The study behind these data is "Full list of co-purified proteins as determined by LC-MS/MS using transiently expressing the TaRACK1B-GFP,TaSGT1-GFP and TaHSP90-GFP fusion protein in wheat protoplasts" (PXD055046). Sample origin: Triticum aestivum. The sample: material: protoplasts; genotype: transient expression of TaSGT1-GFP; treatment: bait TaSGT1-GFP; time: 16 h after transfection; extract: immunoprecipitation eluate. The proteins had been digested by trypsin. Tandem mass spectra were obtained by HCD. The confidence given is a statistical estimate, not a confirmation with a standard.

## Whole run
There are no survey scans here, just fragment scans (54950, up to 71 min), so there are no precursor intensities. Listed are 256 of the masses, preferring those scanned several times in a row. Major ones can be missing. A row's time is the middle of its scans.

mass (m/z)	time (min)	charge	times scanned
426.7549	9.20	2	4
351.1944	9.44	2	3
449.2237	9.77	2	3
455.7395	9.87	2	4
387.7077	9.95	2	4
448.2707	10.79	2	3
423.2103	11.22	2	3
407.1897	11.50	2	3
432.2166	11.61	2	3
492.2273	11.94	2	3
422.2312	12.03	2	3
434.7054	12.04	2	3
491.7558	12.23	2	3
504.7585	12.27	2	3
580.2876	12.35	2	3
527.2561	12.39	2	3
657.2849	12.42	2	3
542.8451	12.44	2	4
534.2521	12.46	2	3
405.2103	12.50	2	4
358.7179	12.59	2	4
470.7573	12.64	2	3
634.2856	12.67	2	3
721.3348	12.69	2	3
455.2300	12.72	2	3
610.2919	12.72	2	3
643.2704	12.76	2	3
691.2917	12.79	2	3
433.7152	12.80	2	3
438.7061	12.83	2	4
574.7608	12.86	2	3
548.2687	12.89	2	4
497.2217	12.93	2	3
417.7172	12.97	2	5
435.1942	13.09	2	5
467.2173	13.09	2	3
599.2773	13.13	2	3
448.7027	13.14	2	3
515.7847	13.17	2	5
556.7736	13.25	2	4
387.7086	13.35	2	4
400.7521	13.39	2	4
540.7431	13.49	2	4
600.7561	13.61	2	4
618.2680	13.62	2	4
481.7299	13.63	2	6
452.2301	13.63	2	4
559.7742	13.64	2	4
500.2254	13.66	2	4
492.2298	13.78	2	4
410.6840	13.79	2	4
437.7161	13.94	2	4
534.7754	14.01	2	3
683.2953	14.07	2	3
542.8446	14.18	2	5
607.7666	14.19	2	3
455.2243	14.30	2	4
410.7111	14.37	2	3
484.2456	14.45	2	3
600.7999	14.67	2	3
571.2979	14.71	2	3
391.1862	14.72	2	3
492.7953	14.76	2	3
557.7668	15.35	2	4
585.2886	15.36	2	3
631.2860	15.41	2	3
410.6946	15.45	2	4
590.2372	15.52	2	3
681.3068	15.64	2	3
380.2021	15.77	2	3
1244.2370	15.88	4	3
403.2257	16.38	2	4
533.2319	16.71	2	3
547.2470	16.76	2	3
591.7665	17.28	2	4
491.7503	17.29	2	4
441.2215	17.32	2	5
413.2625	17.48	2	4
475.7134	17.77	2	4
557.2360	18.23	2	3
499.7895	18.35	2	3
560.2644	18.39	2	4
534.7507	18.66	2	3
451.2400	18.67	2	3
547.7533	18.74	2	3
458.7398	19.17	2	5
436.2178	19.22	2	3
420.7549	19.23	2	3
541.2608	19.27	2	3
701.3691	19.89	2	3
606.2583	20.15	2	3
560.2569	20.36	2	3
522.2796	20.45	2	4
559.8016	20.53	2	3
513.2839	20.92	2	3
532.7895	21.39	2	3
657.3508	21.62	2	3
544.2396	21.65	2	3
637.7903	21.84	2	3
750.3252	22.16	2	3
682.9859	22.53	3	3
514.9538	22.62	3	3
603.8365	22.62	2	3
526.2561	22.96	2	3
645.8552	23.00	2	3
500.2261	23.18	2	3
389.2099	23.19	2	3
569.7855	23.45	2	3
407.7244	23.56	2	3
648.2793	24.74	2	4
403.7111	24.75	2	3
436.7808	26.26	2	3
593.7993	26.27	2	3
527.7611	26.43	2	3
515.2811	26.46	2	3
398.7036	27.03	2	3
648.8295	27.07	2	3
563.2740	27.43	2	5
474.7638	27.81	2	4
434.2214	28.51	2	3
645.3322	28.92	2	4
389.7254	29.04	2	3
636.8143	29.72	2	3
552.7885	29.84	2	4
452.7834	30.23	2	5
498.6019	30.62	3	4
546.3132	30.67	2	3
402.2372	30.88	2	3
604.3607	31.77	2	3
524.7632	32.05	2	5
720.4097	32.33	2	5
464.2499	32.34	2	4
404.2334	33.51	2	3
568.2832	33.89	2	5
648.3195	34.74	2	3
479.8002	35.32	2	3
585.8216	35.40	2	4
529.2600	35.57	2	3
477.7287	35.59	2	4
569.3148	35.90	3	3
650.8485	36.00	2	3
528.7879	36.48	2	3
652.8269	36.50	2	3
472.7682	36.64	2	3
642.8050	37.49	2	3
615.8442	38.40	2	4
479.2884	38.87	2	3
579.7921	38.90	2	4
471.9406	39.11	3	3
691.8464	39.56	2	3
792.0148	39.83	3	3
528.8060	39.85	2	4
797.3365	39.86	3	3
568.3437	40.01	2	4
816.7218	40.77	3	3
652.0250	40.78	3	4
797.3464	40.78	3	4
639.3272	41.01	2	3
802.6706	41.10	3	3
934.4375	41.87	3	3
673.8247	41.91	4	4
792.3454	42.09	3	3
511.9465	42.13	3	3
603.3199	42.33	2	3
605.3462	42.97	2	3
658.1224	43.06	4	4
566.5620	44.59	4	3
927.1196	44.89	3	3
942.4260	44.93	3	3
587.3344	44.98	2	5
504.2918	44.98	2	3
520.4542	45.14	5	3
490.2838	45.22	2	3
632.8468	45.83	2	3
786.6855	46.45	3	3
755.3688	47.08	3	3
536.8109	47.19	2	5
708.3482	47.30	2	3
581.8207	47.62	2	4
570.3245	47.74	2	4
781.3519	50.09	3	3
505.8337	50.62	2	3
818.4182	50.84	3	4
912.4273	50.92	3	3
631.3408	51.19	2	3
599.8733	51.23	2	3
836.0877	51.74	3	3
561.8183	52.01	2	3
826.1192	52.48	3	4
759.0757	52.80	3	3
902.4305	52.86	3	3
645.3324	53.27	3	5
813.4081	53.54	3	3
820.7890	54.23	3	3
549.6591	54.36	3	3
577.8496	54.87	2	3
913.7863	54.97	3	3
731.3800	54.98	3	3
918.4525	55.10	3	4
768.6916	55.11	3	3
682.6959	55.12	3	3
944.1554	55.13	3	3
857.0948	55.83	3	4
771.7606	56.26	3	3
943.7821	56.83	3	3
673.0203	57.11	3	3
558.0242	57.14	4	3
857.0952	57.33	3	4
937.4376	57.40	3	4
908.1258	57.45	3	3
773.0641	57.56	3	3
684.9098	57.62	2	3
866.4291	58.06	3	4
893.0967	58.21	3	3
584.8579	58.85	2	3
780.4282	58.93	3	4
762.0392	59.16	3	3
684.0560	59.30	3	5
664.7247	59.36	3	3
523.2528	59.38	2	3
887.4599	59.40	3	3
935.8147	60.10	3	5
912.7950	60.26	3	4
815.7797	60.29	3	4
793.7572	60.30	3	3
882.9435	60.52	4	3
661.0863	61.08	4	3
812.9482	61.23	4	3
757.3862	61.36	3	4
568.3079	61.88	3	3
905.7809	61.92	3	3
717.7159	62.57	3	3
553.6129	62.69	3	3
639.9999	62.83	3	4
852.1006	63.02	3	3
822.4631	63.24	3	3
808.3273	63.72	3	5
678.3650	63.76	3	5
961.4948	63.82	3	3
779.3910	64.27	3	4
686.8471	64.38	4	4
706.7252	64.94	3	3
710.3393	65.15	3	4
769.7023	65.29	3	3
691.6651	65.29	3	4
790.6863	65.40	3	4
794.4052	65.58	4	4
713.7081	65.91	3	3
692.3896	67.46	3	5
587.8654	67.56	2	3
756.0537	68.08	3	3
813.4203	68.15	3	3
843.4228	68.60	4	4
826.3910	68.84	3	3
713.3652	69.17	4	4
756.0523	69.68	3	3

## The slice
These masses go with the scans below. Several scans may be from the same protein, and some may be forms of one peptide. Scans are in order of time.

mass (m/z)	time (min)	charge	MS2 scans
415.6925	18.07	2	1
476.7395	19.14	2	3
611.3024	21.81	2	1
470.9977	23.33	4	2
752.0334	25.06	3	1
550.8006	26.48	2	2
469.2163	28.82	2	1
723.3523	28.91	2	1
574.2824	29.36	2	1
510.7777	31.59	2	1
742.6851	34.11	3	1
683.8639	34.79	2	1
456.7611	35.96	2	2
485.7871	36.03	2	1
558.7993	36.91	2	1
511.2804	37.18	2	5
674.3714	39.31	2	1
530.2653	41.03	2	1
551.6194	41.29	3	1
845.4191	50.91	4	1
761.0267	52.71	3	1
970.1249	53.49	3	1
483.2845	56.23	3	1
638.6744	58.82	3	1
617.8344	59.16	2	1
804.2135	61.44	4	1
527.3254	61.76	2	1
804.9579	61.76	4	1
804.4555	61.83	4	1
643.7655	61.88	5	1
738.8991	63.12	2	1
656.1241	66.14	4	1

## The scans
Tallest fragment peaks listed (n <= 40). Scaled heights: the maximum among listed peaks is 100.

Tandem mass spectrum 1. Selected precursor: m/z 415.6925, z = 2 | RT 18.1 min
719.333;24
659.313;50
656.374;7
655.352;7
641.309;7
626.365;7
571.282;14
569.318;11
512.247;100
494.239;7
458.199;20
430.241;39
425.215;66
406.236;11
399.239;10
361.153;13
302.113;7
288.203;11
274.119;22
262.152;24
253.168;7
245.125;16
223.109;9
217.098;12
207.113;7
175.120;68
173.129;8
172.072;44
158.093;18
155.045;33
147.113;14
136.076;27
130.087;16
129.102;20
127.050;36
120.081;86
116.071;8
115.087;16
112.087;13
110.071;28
Fragment assignments:
mz,ion
175.120,y1
262.152,y2
425.215,y3
512.247,y4
659.313,y5
172.072,b2
158.093,y1-NH3
245.125,y2-NH3
494.239,y4-H2O
641.309,y5-H2O
155.045,b2-NH3
302.113,b3-NH3
112.087,imm(R-NH3)
120.081,imm(F)
136.076,imm(Y)
Best hit: GNFSYSR (near certain)
Protein: Uncharacterized protein (CFC21_016397, A0A3B6AV46)

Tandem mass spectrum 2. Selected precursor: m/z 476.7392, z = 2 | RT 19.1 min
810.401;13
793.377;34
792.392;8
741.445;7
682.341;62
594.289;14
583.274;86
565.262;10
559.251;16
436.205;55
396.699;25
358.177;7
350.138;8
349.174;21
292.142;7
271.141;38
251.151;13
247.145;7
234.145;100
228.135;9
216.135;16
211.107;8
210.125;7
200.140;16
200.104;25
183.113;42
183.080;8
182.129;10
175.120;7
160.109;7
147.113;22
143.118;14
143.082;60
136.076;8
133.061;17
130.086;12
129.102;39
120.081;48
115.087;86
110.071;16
Fragment assignments: -
Best hit: unidentified

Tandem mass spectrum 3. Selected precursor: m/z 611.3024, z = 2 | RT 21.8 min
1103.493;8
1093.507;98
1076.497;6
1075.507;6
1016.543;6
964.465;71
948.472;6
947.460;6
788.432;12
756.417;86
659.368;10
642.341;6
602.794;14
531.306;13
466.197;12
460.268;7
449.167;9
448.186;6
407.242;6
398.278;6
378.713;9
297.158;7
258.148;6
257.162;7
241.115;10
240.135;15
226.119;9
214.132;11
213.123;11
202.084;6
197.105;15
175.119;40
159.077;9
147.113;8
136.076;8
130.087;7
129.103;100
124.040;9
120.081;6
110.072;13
Fragment assignments:
mz,ion
175.119,y1
788.432,y7
1016.543,y9
Best hit: GM(ox)EVAQATLER isolated at M+1 (long shot); KEETKSEGGEK (long shot)
The fragments do not clearly separate these candidates.
Protein: PROP1-like PPR domain-containing protein (A0A3B5XWL2), if the peptide is right

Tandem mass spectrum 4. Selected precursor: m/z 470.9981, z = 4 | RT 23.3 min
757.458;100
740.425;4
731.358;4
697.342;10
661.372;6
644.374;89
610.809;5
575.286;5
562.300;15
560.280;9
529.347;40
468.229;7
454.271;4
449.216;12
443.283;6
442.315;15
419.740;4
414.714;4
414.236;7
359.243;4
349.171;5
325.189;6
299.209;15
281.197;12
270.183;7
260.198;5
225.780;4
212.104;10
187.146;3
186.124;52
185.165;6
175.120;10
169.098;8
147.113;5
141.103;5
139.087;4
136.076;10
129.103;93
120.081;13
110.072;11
Fragment assignments:
mz,ion
175.120,y1
560.280,y6
697.342,y7
349.171,y7^2
468.229,y9^2
575.286,y11^2
610.809,y12^2
449.216,b3
562.300,b4
661.372,b5
110.072,imm(H)
136.076,imm(Y)
Best hit: RYELVATITHHGSGPSR (near certain)
Protein: Ubiquitin carboxyl-terminal hydrolase (CAMPLR22A2D_LOCUS1139, A0A7H4LD53)

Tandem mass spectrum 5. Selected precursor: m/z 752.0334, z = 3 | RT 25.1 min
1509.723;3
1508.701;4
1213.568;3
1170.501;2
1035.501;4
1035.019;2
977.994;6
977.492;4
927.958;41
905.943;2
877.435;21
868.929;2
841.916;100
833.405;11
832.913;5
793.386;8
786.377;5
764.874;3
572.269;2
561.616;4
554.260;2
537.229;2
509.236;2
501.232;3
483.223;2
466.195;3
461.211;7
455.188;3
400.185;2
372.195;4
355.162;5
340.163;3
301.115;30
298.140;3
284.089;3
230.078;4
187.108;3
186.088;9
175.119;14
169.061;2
Fragment assignments:
mz,ion
175.119,y1
461.211,y5
786.377,y8
764.874,y17^2
793.386,y18^2
841.916,y19^2
877.435,y20^2
927.958,y21^2
977.492,y22^2
186.088,b2
301.115,b3
400.185,b4
501.232,b5
572.269,b6
1213.568,y13-NH3
833.405,y19-NH3^2
868.929,y20-NH3^2
169.061,b2-NH3
284.089,b3-NH3
483.223,b5-H2O
554.260,b6-H2O
230.078,internal ND
340.163,internal PGGGA
977.994,y22^2 isotope
Best hit: ANDVTAPGGGALSGGSRPVEGGGDR (very likely)
Protein: Uncharacterized protein (CFC21_007453, A0A9R1DE16)

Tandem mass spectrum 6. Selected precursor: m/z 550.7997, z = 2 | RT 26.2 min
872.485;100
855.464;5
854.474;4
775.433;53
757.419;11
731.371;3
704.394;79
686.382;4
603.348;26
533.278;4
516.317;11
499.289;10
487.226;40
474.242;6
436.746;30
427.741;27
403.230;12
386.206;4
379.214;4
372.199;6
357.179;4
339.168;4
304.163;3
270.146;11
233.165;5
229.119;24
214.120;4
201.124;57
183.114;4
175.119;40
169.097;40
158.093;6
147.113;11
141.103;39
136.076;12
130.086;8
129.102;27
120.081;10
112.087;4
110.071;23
Fragment assignments:
mz,ion
175.119,y1
304.163,y2
403.230,y3
516.317,y4
603.348,y5
704.394,y6
775.433,y7
872.485,y8
436.746,y8^2
229.119,b2
158.093,y1-NH3
386.206,y3-NH3
499.289,y4-NH3
686.382,y6-H2O
757.419,y7-H2O
379.214,y7-H2O^2
854.474,y8-H2O
855.464,y8-NH3
427.741,y8-H2O^2
201.124,a2
141.103,internal PA-CO
169.097,internal PA
270.146,internal PAT
357.179,internal PATS
112.087,imm(R-NH3)
Best hit: VEPATSIVER (near certain)
Protein: glutamate synthase (ferredoxin) (FdGOGAT-B, A0A866W0J1)

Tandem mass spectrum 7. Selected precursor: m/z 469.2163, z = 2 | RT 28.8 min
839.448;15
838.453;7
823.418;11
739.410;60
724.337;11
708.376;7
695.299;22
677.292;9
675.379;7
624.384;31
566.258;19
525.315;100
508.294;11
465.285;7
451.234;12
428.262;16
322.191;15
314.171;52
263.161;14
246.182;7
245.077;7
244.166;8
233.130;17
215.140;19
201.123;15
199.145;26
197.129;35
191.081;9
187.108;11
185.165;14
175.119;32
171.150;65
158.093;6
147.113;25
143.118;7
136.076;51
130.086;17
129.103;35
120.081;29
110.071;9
Fragment assignments:
mz,ion
175.119,y1
322.191,y2
451.234,y3
566.258,y4
695.299,y5
158.093,y1-NH3
677.292,y5-H2O
215.140,a2
120.081,imm(F)
Best hit: ELEDEFR (likely); EIEDEFR (long shot)
The sequence fits with Ile and with Leu.
Protein: Uncharacterized protein (CFC21_089693, A0A9R1LD52)
Apparently also in the isolation window: VVDVPPVGR, charge 2, m/z 469.28; its peaks: b2 199.145, b3 314.171, y4 428.262, y5 525.315, y6 624.384, y7 739.410

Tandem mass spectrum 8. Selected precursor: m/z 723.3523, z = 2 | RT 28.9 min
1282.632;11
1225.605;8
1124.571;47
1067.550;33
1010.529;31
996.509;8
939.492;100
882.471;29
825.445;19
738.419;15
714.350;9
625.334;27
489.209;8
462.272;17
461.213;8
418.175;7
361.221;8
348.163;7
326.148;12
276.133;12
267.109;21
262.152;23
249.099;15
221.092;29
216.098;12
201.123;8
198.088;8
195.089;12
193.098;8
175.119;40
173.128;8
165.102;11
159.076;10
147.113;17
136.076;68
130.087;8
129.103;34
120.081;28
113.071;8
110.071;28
Fragment assignments:
mz,ion
175.119,y1
262.152,y2
361.221,y3
462.272,y4
625.334,y5
738.419,y6
825.445,y7
882.471,y8
939.492,y9
1010.529,y10
1067.550,y11
1124.571,y12
1225.605,y13
1282.632,y14
221.092,b2
418.175,b5-H2O
489.209,b6-H2O
193.098,a2
714.350,prec-H2O^2
159.076,internal GT
173.128,internal SL-CO
198.088,internal GTG-H2O
201.123,internal SL
216.098,internal GTG
136.076,imm(Y)
Best hit: YGTGGAGGSLYTVSR (near certain)
Protein: F-box associated domain-containing protein (CFC21_026071, A0A9R1EJV3)

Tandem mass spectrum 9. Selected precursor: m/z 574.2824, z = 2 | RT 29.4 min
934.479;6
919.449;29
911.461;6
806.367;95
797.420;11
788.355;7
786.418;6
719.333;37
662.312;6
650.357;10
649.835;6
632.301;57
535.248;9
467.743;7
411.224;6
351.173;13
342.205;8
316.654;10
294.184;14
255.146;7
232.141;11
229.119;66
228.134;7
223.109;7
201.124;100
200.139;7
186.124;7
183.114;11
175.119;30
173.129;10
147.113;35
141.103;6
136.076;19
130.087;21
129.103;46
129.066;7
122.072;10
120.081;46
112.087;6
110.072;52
Fragment assignments:
mz,ion
175.119,y1
232.141,y2
535.248,y5
632.301,y6
316.654,y6^2
719.333,y7
806.367,y8
919.449,y9
229.119,b2
342.205,b3
788.355,y8-H2O
411.224,b4-H2O
201.124,a2
112.087,imm(R-NH3)
Best hit: DLLSSPSSEGR (near certain)
Protein: Ubiquitin carboxyl-terminal hydrolase (CAMPLR22A2D_LOCUS1139, A0A7H4LD53)

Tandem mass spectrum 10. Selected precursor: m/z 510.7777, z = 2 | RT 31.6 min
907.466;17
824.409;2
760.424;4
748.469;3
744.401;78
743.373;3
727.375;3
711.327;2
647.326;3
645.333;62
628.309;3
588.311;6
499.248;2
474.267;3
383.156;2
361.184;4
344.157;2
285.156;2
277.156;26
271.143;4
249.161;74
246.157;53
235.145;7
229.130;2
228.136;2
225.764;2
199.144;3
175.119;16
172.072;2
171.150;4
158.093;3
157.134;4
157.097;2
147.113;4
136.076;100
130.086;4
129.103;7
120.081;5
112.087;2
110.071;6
Fragment assignments:
mz,ion
175.119,y1
246.157,y2
361.184,y3
474.267,y4
588.311,y5
645.333,y6
744.401,y7
907.466,y8
277.156,b2
158.093,y1-NH3
229.130,y2-NH3
344.157,y3-NH3
628.309,y6-NH3
727.375,y7-NH3
249.161,a2
129.103,internal VG-CO
157.097,internal VG
172.072,internal GN
228.136,internal NL
271.143,internal VGN
285.156,internal GNL
112.087,imm(R-NH3)
136.076,imm(Y)
Best hit: LYVGNLDAR (near certain)
Protein: Uncharacterized protein (CFC21_089693, A0A9R1LD52)

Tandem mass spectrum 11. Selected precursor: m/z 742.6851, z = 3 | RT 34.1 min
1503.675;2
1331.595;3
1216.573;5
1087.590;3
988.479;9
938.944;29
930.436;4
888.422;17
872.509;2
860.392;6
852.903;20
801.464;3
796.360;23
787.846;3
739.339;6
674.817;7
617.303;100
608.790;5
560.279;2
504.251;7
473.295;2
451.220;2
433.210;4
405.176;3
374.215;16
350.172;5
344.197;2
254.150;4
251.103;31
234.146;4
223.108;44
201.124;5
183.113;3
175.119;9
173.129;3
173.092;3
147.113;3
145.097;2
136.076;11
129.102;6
Fragment assignments:
mz,ion
175.119,y1
374.215,y3
560.279,y5
504.251,y8^2
617.303,y10^2
674.817,y11^2
739.339,y12^2
796.360,y13^2
852.903,y14^2
888.422,y15^2
938.944,y16^2
988.479,y17^2
251.103,b2
350.172,b3
451.220,b4
1216.573,y10-NH3
608.790,y10-NH3^2
1331.595,y11-NH3
787.846,y13-NH3^2
930.436,y16-NH3^2
433.210,b4-H2O
223.108,a2
145.097,internal TA-CO
173.092,internal TA
173.129,internal VT-CO
183.113,internal VT-H2O
201.124,internal VT
136.076,imm(Y)
Best hit: SYVTALNEDPEQYRADAQR (near certain)
Protein: Uncharacterized protein (CFC21_016397, A0A3B6AV46)

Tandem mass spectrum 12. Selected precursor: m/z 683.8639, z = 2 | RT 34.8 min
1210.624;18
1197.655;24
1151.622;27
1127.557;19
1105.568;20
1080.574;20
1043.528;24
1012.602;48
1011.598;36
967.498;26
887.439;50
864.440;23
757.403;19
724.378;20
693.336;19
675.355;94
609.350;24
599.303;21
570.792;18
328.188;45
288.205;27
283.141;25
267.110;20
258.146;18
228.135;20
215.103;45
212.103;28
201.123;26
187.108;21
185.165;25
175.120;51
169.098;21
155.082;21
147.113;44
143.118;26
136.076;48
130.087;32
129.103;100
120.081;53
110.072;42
Fragment assignments:
mz,ion
175.120,y1
1210.624,y10
864.440,b7
1105.568,b9
675.355,prec-NH3^2
120.081,imm(F)
Best hit: RLENFGFIQSR (likely)
Protein: glutamate synthase (ferredoxin) (FdGOGAT-B, A0A866W0J1), if the peptide is right

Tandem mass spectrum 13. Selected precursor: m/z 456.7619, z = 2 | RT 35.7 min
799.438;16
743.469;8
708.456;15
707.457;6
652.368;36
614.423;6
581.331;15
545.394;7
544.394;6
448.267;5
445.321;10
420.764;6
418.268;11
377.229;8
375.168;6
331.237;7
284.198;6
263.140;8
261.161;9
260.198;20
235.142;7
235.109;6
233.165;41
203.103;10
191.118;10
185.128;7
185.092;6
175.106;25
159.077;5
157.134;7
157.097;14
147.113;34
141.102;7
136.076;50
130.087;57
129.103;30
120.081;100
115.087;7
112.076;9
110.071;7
Fragment assignments:
mz,ion
147.113,y1
260.198,y2
418.268,y4
581.331,y5
652.368,y6
799.438,y7
261.161,b2
129.103,y1-H2O
130.087,y1-NH3
233.165,a2
159.077,internal GT
235.109,internal AY
120.081,imm(F)
136.076,imm(Y)
Best hit: LFAYGTLK (near certain)
Protein: PCI domain-containing protein (CAMPLR22A2D_LOCUS2320, A0A9R1JG30)

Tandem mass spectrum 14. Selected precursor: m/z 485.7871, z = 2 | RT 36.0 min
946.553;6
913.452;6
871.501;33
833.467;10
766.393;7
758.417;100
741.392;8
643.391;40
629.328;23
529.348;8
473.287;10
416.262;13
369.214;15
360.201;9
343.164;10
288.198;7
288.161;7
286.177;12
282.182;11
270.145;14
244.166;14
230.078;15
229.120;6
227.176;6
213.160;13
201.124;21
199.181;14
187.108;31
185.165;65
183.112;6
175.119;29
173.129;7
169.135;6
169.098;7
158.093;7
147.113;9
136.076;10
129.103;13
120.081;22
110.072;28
Fragment assignments:
mz,ion
175.119,y1
416.262,y3
529.348,y4
643.391,y5
758.417,y6
871.501,y7
213.160,b2
158.093,y1-NH3
741.392,y6-NH3
185.165,a2
201.124,internal LD-CO
229.120,internal LD
230.078,internal DN
343.164,internal LDN
Best hit: VLDNLQLR (toss-up); VLDNLQIR (toss-up)
The sequence fits with Ile and with Leu.
Protein: PROP1-like PPR domain-containing protein (A0A3B5XWL2)
Apparently also in the isolation window: ATAEHLFNVINAR, charge 3, m/z 485.93; its peaks: y3 360.201, y4 473.287, y7 833.467, y8 946.553

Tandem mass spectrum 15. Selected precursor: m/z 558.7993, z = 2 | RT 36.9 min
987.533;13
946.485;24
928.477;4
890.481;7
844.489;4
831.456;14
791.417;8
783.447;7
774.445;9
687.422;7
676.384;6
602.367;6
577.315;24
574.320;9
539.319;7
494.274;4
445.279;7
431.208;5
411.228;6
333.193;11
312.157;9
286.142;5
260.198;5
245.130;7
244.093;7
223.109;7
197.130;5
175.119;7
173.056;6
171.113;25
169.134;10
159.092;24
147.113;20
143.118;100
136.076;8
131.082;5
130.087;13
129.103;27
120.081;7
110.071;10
Fragment assignments:
mz,ion
147.113,y1
260.198,y2
445.279,y4
574.320,y5
774.445,y7
831.456,y8
946.485,y9
171.113,b2
286.142,b3
129.103,y1-H2O
130.087,y1-NH3
928.477,y9-H2O
143.118,a2
173.056,internal DG
244.093,internal EN
Best hit: GLDGSLENAIK (near certain)
Protein: glutamate synthase (ferredoxin) (FdGOGAT-B, A0A866W0J1)
Apparently also in the isolation window: KPVDVPFWK, charge 2, m/z 558.32; its peaks: y2 333.193, b5 539.319, y4 577.315, y5 676.384, b7 783.447, y6 791.417, y7 890.481, y8 987.533

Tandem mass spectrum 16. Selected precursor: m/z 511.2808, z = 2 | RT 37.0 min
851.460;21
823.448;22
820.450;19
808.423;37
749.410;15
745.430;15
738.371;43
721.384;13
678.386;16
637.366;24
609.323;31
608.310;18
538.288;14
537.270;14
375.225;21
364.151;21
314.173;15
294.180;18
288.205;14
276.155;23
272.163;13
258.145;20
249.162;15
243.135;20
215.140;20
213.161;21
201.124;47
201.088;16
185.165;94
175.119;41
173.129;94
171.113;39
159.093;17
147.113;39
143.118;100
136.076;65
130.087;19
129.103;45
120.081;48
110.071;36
Fragment assignments:
mz,ion
147.113,y1
276.155,y2
375.225,y3
538.288,y4
609.323,y5
738.371,y6
851.460,y7
171.113,b2
129.103,y1-H2O
130.087,y1-NH3
258.145,y2-H2O
143.118,a2
314.173,internal IEA
364.151,internal EAY
136.076,imm(Y)
Best hit: GLIEAYVEK (near certain)
Protein: glutamate synthase (ferredoxin) (FdGOGAT-B, A0A866W0J1)

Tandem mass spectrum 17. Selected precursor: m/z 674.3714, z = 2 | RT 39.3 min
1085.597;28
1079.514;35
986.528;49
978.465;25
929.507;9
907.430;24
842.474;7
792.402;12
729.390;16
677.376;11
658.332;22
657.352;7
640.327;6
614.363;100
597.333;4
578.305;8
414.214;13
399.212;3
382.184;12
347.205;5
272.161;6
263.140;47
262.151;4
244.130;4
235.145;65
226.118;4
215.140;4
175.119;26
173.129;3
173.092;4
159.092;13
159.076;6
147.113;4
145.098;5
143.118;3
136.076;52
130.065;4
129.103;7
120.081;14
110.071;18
Fragment assignments:
mz,ion
175.119,y1
347.205,y3
614.363,y6
729.390,y7
842.474,y8
929.507,y9
986.528,y10
1085.597,y11
263.140,b2
597.333,y6-NH3
235.145,a2
145.098,internal TA-CO
173.092,internal TA
226.118,internal VGS-H2O
244.130,internal VGS
272.161,internal AVT
136.076,imm(Y)
Best hit: VYVGSLDPAVTAR (very likely)
Protein: a variant or close relative of Uncharacterized protein (CFC21_089693, A0A9R1LD52)

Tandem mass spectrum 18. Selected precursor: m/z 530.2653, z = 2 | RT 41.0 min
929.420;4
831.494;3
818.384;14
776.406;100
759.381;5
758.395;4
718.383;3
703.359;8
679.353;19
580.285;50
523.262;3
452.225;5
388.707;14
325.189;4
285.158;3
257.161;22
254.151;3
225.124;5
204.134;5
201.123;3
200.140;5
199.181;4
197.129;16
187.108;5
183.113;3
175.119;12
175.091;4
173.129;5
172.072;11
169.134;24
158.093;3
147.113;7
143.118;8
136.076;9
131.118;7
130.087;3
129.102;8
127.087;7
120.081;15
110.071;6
Fragment assignments:
mz,ion
175.119,y1
703.359,y5
818.384,y6
158.093,y1-NH3
929.420,y7-NH3
225.124,b2-NH3
120.081,imm(F)
136.076,imm(Y)
Best hit: LQDAFYFR (very likely)
Protein: PROP1-like PPR domain-containing protein (A0A3B5XWL2)

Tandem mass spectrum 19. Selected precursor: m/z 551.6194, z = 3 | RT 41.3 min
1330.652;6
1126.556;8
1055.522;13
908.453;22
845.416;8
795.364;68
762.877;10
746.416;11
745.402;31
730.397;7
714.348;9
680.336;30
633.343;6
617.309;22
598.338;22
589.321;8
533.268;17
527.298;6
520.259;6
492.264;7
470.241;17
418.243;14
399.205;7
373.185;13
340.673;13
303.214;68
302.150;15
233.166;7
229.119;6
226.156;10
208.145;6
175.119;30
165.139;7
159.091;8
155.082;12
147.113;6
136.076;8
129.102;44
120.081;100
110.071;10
Fragment assignments:
mz,ion
175.119,y1
303.214,y2
418.243,y3
533.268,y4
680.336,y5
340.673,y5^2
795.364,y6
908.453,y7
1055.522,y8
1126.556,y9
1330.652,y11
714.348,y12^2
762.877,y13^2
226.156,b2
527.298,b5
598.338,b6
745.402,b7
208.145,b2-H2O
155.082,internal PG
229.119,internal ID
302.150,internal PGF
373.185,internal PGFA
399.205,internal PPGF
470.241,internal PPGFA
520.259,internal PGFAF
617.309,internal PPGFAF
633.343,internal PGFAFI
120.081,imm(F)
Best hit: KPPGFAFIDFDDKR (near certain)
Protein: Uncharacterized protein (CFC21_089693, A0A9R1LD52)

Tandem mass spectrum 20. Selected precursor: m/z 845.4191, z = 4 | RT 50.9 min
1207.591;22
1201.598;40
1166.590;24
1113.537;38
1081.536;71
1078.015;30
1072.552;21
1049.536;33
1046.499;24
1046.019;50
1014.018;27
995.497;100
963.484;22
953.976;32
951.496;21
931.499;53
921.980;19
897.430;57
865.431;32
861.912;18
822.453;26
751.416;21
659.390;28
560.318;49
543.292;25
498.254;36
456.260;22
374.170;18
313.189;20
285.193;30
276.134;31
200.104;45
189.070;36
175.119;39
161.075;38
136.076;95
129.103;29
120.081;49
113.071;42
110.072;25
Fragment assignments: -
Best hit: not identified

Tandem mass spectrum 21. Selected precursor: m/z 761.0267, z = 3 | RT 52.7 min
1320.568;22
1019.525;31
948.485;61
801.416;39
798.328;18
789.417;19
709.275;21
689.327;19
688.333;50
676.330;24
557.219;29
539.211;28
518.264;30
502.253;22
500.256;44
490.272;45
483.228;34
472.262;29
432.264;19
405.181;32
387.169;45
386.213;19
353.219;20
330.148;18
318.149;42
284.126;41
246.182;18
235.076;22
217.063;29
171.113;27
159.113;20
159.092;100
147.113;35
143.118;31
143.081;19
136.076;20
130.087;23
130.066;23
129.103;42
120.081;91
Fragment assignments: -
Best hit: no reliable match

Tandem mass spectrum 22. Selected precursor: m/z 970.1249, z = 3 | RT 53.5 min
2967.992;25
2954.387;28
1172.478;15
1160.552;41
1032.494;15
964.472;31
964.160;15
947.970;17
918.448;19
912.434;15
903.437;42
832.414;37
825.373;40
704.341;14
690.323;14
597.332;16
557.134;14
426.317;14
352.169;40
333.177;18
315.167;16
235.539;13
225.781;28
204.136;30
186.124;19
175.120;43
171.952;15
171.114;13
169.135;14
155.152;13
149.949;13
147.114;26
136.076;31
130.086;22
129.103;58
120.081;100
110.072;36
Fragment assignments: -
Best hit: not identified

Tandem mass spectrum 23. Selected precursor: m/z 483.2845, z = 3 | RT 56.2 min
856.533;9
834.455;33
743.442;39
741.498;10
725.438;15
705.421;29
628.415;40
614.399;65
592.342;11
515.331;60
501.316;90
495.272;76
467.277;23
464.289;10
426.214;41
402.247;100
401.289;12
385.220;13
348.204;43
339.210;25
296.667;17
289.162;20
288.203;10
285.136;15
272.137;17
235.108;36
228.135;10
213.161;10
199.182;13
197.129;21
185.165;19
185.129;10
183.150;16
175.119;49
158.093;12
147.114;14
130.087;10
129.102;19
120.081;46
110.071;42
Fragment assignments:
mz,ion
175.119,y1
289.162,y2
402.247,y3
501.316,y4
614.399,y5
743.442,y6
856.533,y7
348.204,b3
495.272,b4
296.667,b5^2
834.455,b7
158.093,y1-NH3
272.137,y2-NH3
385.220,y3-NH3
725.438,y6-H2O
183.150,a2
467.277,a4
185.165,internal LV-CO
213.161,internal LV
228.135,internal LN
285.136,internal HF
110.071,imm(H)
120.081,imm(F)
Best hit: PLHFPLELVLNR (near certain)
Protein: Ubiquitin carboxyl-terminal hydrolase (CAMPLR22A2D_LOCUS1139, A0A7H4LD53)

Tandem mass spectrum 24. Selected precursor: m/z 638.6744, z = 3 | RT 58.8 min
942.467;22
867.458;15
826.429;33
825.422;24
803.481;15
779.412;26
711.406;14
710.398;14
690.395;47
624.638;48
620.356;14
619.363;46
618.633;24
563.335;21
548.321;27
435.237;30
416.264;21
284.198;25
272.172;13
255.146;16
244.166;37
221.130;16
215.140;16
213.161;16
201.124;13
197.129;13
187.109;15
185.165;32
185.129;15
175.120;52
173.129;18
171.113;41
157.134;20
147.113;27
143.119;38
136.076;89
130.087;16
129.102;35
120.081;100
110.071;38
Fragment assignments:
mz,ion
147.113,y1
244.166,y2
779.412,b7
942.467,b8
129.102,y1-H2O
130.087,y1-NH3
110.071,imm(H)
136.076,imm(Y)
Best hit: TQHIDLAYLLM(ox)NAGLPK (toss-up)
Protein: glutamate synthase (ferredoxin) (FdGOGAT-B, A0A866W0J1), if the peptide is right

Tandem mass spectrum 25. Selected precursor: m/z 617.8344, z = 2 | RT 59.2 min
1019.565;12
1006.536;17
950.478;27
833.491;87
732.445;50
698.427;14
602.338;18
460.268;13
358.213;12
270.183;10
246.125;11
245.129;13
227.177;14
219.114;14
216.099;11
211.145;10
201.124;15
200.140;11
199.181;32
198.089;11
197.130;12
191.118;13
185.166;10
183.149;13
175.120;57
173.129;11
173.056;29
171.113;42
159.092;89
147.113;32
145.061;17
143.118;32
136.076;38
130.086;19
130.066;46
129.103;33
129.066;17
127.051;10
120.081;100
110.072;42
Fragment assignments:
mz,ion
175.120,y1
732.445,y6
833.491,y7
1019.565,y8
129.066,b2
216.099,b3
358.213,y3-NH3
602.338,y5-NH3
198.089,b3-H2O
127.051,internal GS-H2O
145.061,internal GS
173.129,internal LS-CO
183.149,internal LP-CO
201.124,internal LS
211.145,internal LP
245.129,internal PF
120.081,imm(F)
159.092,imm(W)
Best hit: AGSWTLPFLSR (likely)
Protein: F-box associated domain-containing protein (CFC21_026071, A0A9R1EJV3), if the peptide is right

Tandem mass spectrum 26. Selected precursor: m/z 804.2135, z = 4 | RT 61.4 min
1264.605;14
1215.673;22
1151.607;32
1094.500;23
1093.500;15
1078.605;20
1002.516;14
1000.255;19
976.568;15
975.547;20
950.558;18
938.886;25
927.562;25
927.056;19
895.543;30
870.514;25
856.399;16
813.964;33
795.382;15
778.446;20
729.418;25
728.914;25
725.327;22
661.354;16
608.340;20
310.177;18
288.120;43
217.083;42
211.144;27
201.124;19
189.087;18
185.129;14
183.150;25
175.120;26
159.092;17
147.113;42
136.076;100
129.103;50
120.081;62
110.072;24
Fragment assignments:
mz,ion
175.120,y1
950.558,y8
1078.605,y9
1215.673,y10
608.340,y10^2
728.914,y13^2
778.446,y14^2
813.964,y15^2
870.514,y16^2
927.056,y17^2
895.543,y25^3
217.083,b2
288.120,b3
1151.607,b11
189.087,a2
110.072,imm(H)
729.418,y13^2 isotope
927.562,y17^2 isotope
Best hit: SEALEPTRPAVPILLAVGAIHQHLIQNGLR (very likely)
Protein: glutamate synthase (ferredoxin) (FdGOGAT-B, A0A866W0J1)

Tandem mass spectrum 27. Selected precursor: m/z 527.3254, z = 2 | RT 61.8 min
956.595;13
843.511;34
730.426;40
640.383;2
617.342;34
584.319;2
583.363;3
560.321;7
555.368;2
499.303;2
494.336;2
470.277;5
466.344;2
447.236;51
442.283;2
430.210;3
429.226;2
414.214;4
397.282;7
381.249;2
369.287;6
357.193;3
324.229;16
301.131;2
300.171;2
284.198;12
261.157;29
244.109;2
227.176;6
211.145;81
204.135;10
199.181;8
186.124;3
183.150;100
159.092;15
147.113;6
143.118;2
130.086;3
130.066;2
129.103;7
Fragment assignments:
mz,ion
147.113,y1
204.135,y2
261.157,y3
447.236,y4
560.321,y5
617.342,y6
730.426,y7
843.511,y8
956.595,y9
211.145,b2
324.229,b3
494.336,b5
129.103,y1-H2O
130.086,y1-NH3
186.124,y2-H2O
429.226,y4-H2O
430.210,y4-NH3
183.150,a2
466.344,a5
199.181,internal LI-CO
227.176,internal LI
244.109,internal WG
284.198,internal ILG
300.171,internal IW
301.131,internal WGG
357.193,internal GIW
397.282,internal LILG
414.214,internal GIWG
470.277,internal LGIW
159.092,imm(W)
Best hit: PLILGIWGGK (near certain)

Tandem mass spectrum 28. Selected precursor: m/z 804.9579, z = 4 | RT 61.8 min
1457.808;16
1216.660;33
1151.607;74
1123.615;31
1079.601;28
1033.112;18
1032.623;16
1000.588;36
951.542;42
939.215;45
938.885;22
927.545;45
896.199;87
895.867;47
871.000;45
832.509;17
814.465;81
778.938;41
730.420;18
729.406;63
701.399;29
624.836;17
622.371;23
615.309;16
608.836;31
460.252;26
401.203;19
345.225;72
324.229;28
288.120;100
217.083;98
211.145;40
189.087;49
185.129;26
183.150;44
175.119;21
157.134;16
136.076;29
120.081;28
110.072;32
Fragment assignments:
mz,ion
175.119,y1
345.225,y3
460.252,y4
701.399,y6
951.542,y8
1079.601,y9
1216.660,y10
608.836,y10^2
1457.808,y13
729.406,y13^2
778.938,y14^2
871.000,y16^2
927.545,y17^2
1032.623,y19^2
895.867,y25^3
938.885,y26^3
217.083,b2
288.120,b3
401.203,b4
1151.607,b11
624.836,b12^2
189.087,a2
1123.615,a11
157.134,internal AL-CO
183.150,internal PI-CO
185.129,internal AL
211.145,internal PI
324.229,internal PIL
622.371,internal PTRPAV
110.072,imm(H)
896.199,y25^3 isotope
939.215,y26^3 isotope
Best hit: SEALEPTRPAVPILLAVGAIHQHLIQN(deam)GLR isolated at M+2 (very likely)
Protein: glutamate synthase (ferredoxin) (FdGOGAT-B, A0A866W0J1)

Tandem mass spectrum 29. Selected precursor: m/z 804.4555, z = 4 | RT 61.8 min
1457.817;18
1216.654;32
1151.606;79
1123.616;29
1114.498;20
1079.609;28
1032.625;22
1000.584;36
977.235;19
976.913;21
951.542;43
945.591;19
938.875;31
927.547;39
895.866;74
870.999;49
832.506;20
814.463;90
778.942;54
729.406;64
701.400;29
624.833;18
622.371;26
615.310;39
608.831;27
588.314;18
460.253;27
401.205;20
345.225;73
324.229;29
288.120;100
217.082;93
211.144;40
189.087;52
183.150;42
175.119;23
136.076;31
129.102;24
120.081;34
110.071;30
Relative to scan 26, the neutral mass is about 0.97 Da heavier. Shared peaks include that scan's b2, b3, b11 and y1. Moved by the same mass, divided by the ion's charge: that scan's y8 to 951.542, y10 to 1216.654, y10^2 to 608.831, y13^2 to 729.406, y14^2 to 778.942.
Fragment assignments:
mz,ion
175.119,y1
345.225,y3
460.253,y4
588.314,y5
701.400,y6
951.542,y8
1079.609,y9
1216.654,y10
608.831,y10^2
1457.817,y13
729.406,y13^2
778.942,y14^2
870.999,y16^2
927.547,y17^2
1032.625,y19^2
895.866,y25^3
938.875,y26^3
217.082,b2
288.120,b3
401.205,b4
1151.606,b11
624.833,b12^2
189.087,a2
1123.616,a11
183.150,internal PI-CO
211.144,internal PI
324.229,internal PIL
622.371,internal PTRPAV
110.071,imm(H)
Best hit: SEALEPTRPAVPILLAVGAIHQHLIQN(deam)GLR (near certain)
Protein: glutamate synthase (ferredoxin) (FdGOGAT-B, A0A866W0J1)

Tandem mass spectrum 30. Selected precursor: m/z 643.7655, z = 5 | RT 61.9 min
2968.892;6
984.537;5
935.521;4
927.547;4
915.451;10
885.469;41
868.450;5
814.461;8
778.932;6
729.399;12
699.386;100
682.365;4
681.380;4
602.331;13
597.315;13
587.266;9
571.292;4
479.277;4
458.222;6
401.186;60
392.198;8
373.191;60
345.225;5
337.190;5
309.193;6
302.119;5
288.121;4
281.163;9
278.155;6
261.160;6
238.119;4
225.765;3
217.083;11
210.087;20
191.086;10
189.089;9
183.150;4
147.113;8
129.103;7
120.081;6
The same neutral mass as scan 29, at another charge and at about the same time. Shared peaks include scan 29's b2, b3, y3, y13^2, y14^2 and y17^2.
Fragment assignments:
mz,ion
345.225,y3
729.399,y13^2
778.932,y14^2
814.461,y15^2
927.547,y17^2
217.083,b2
288.121,b3
681.380,b13^2
571.292,y5-NH3
189.089,a2
Best hit: SEALEPTRPAVPILLAVGAIHQHLIQN(deam)GLR (toss-up)
Protein: glutamate synthase (ferredoxin) (FdGOGAT-B, A0A866W0J1), if the peptide is right

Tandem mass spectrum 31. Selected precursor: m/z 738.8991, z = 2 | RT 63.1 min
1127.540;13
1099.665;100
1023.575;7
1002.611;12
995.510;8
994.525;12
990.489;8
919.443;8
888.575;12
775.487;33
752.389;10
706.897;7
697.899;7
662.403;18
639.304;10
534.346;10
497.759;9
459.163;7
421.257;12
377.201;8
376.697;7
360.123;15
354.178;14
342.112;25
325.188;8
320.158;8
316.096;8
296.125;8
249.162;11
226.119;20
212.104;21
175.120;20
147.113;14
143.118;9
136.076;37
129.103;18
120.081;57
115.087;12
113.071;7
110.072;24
Fragment assignments:
mz,ion
175.120,y1
421.257,y3
534.346,y4
662.403,y5
775.487,y6
888.575,y7
1002.611,y8
1099.665,y9
360.123,b3-H2O
706.897,prec-CH4SO^2
212.104,internal PN
325.188,internal PNI
120.081,imm(F)
Best hit: ETM(ox)PNILQIFVR (near certain)
Protein: glutamate synthase (ferredoxin) (FdGOGAT-B, A0A866W0J1)

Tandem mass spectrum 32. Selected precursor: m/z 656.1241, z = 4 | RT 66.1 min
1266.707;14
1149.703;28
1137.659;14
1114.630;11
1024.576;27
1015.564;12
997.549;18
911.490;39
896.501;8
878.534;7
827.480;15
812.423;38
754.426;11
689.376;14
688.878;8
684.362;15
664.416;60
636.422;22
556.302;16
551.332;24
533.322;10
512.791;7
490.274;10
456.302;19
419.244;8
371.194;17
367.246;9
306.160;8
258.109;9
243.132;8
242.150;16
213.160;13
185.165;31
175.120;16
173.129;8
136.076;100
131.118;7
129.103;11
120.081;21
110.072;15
Fragment assignments:
mz,ion
175.120,y1
306.160,y2
419.244,y3
556.302,y4
684.362,y5
812.423,y6
911.490,y7
1024.576,y8
512.791,y8^2
1137.659,y9
1266.707,y10
754.426,y12^2
367.246,b3
551.332,b5
664.416,b6
827.480,b7
1015.564,b9
1114.630,b10
688.878,y11-H2O^2
689.376,y11-NH3^2
533.322,b5-H2O
896.501,b8-H2O
997.549,b9-H2O
636.422,a6
185.165,internal VL-CO
213.160,internal VL
242.150,internal LQ
243.132,internal EL
258.109,internal QE
371.194,internal LQE
110.072,imm(H)
136.076,imm(Y)
Best hit: RPIPSIYSTVLQELLVQQHLMR (very likely)
Protein: Uncharacterized protein (CFC21_016397, A0A3B6AV46)

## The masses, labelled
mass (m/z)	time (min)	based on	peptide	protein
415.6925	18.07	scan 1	GNFSYSR	Uncharacterized protein (A0A3B6AV46)
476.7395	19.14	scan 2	unknown	-
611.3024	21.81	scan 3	GM(ox)EVAQATLER isolated at M+1 (only a guess)	PROP1-like PPR domain-containing protein (A0A3B5XWL2), if the peptide is right
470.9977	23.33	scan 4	RYELVATITHHGSGPSR	Ubiquitin carboxyl-terminal hydrolase (A0A7H4LD53)
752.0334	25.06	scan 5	ANDVTAPGGGALSGGSRPVEGGGDR	Uncharacterized protein (A0A9R1DE16)
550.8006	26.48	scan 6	VEPATSIVER	FdGOGAT-B
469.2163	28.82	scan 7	ELEDEFR (I or L uncertain)	Uncharacterized protein (A0A9R1LD52)
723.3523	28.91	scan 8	YGTGGAGGSLYTVSR	F-box associated domain-containing protein (A0A9R1EJV3)
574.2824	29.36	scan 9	DLLSSPSSEGR	Ubiquitin carboxyl-terminal hydrolase (A0A7H4LD53)
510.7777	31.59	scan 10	LYVGNLDAR	Uncharacterized protein (A0A9R1LD52)
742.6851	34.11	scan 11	SYVTALNEDPEQYRADAQR	Uncharacterized protein (A0A3B6AV46)
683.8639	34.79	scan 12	RLENFGFIQSR (uncertain)	FdGOGAT-B, if the peptide is right
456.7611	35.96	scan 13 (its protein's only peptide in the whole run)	LFAYGTLK	PCI domain-containing protein (A0A9R1JG30) (rests on one peptide)
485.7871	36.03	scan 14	VLDNLQLR (I or L uncertain)	PROP1-like PPR domain-containing protein (A0A3B5XWL2)
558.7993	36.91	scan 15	GLDGSLENAIK	FdGOGAT-B
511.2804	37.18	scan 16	GLIEAYVEK	FdGOGAT-B
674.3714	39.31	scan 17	VYVGSLDPAVTAR	a variant or close relative of Uncharacterized protein (A0A9R1LD52)
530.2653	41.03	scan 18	LQDAFYFR	PROP1-like PPR domain-containing protein (A0A3B5XWL2)
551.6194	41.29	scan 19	KPPGFAFIDFDDKR	Uncharacterized protein (A0A9R1LD52)
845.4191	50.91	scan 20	unknown	-
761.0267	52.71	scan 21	unknown	-
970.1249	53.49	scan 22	unknown	-
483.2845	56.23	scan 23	PLHFPLELVLNR	Ubiquitin carboxyl-terminal hydrolase (A0A7H4LD53)
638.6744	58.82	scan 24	TQHIDLAYLLM(ox)NAGLPK (uncertain)	FdGOGAT-B, if the peptide is right
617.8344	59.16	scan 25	AGSWTLPFLSR (uncertain)	F-box associated domain-containing protein (A0A9R1EJV3), if the peptide is right
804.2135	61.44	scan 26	SEALEPTRPAVPILLAVGAIHQHLIQNGLR	FdGOGAT-B
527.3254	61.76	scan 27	PLILGIWGGK	-
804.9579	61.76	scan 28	SEALEPTRPAVPILLAVGAIHQHLIQN(deam)GLR isolated at M+2	FdGOGAT-B
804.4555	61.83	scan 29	SEALEPTRPAVPILLAVGAIHQHLIQN(deam)GLR	FdGOGAT-B
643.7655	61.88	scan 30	SEALEPTRPAVPILLAVGAIHQHLIQN(deam)GLR (uncertain)	FdGOGAT-B, if the peptide is right
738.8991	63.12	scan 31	ETM(ox)PNILQIFVR	FdGOGAT-B
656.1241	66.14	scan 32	RPIPSIYSTVLQELLVQQHLMR	Uncharacterized protein (A0A3B6AV46)

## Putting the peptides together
- Scans 1, 11 and 32: 3 peptides of Uncharacterized protein (CFC21_016397, A0A3B6AV46). These scans cover residues 73-94, 132-150 and 188-194 of its 286 residues.
- Scans 4, 9 and 23: 3 peptides of Ubiquitin carboxyl-terminal hydrolase (CAMPLR22A2D_LOCUS1139, A0A7H4LD53). These scans cover residues 689-728 of its 771 residues.
- Scans 6, 15, 16, 26, 28, 29 and 31: 5 peptides of glutamate synthase (ferredoxin) (FdGOGAT-B, A0A866W0J1). These scans cover residues 211-222, 666-676, 699-728, 944-953 and 1569-1577 of its 1630 residues. Scans 12, 24 and 30 may belong here too.
- Scans 7, 10, 17 and 19: 4 peptides of Uncharacterized protein (CFC21_089693, A0A9R1LD52) or of its close relatives.
- Scans 14 and 18: 2 peptides of PROP1-like PPR domain-containing protein (A0A3B5XWL2). These scans cover residues 102-109 and 439-446 of its 454 residues. Scan 3 may belong here too.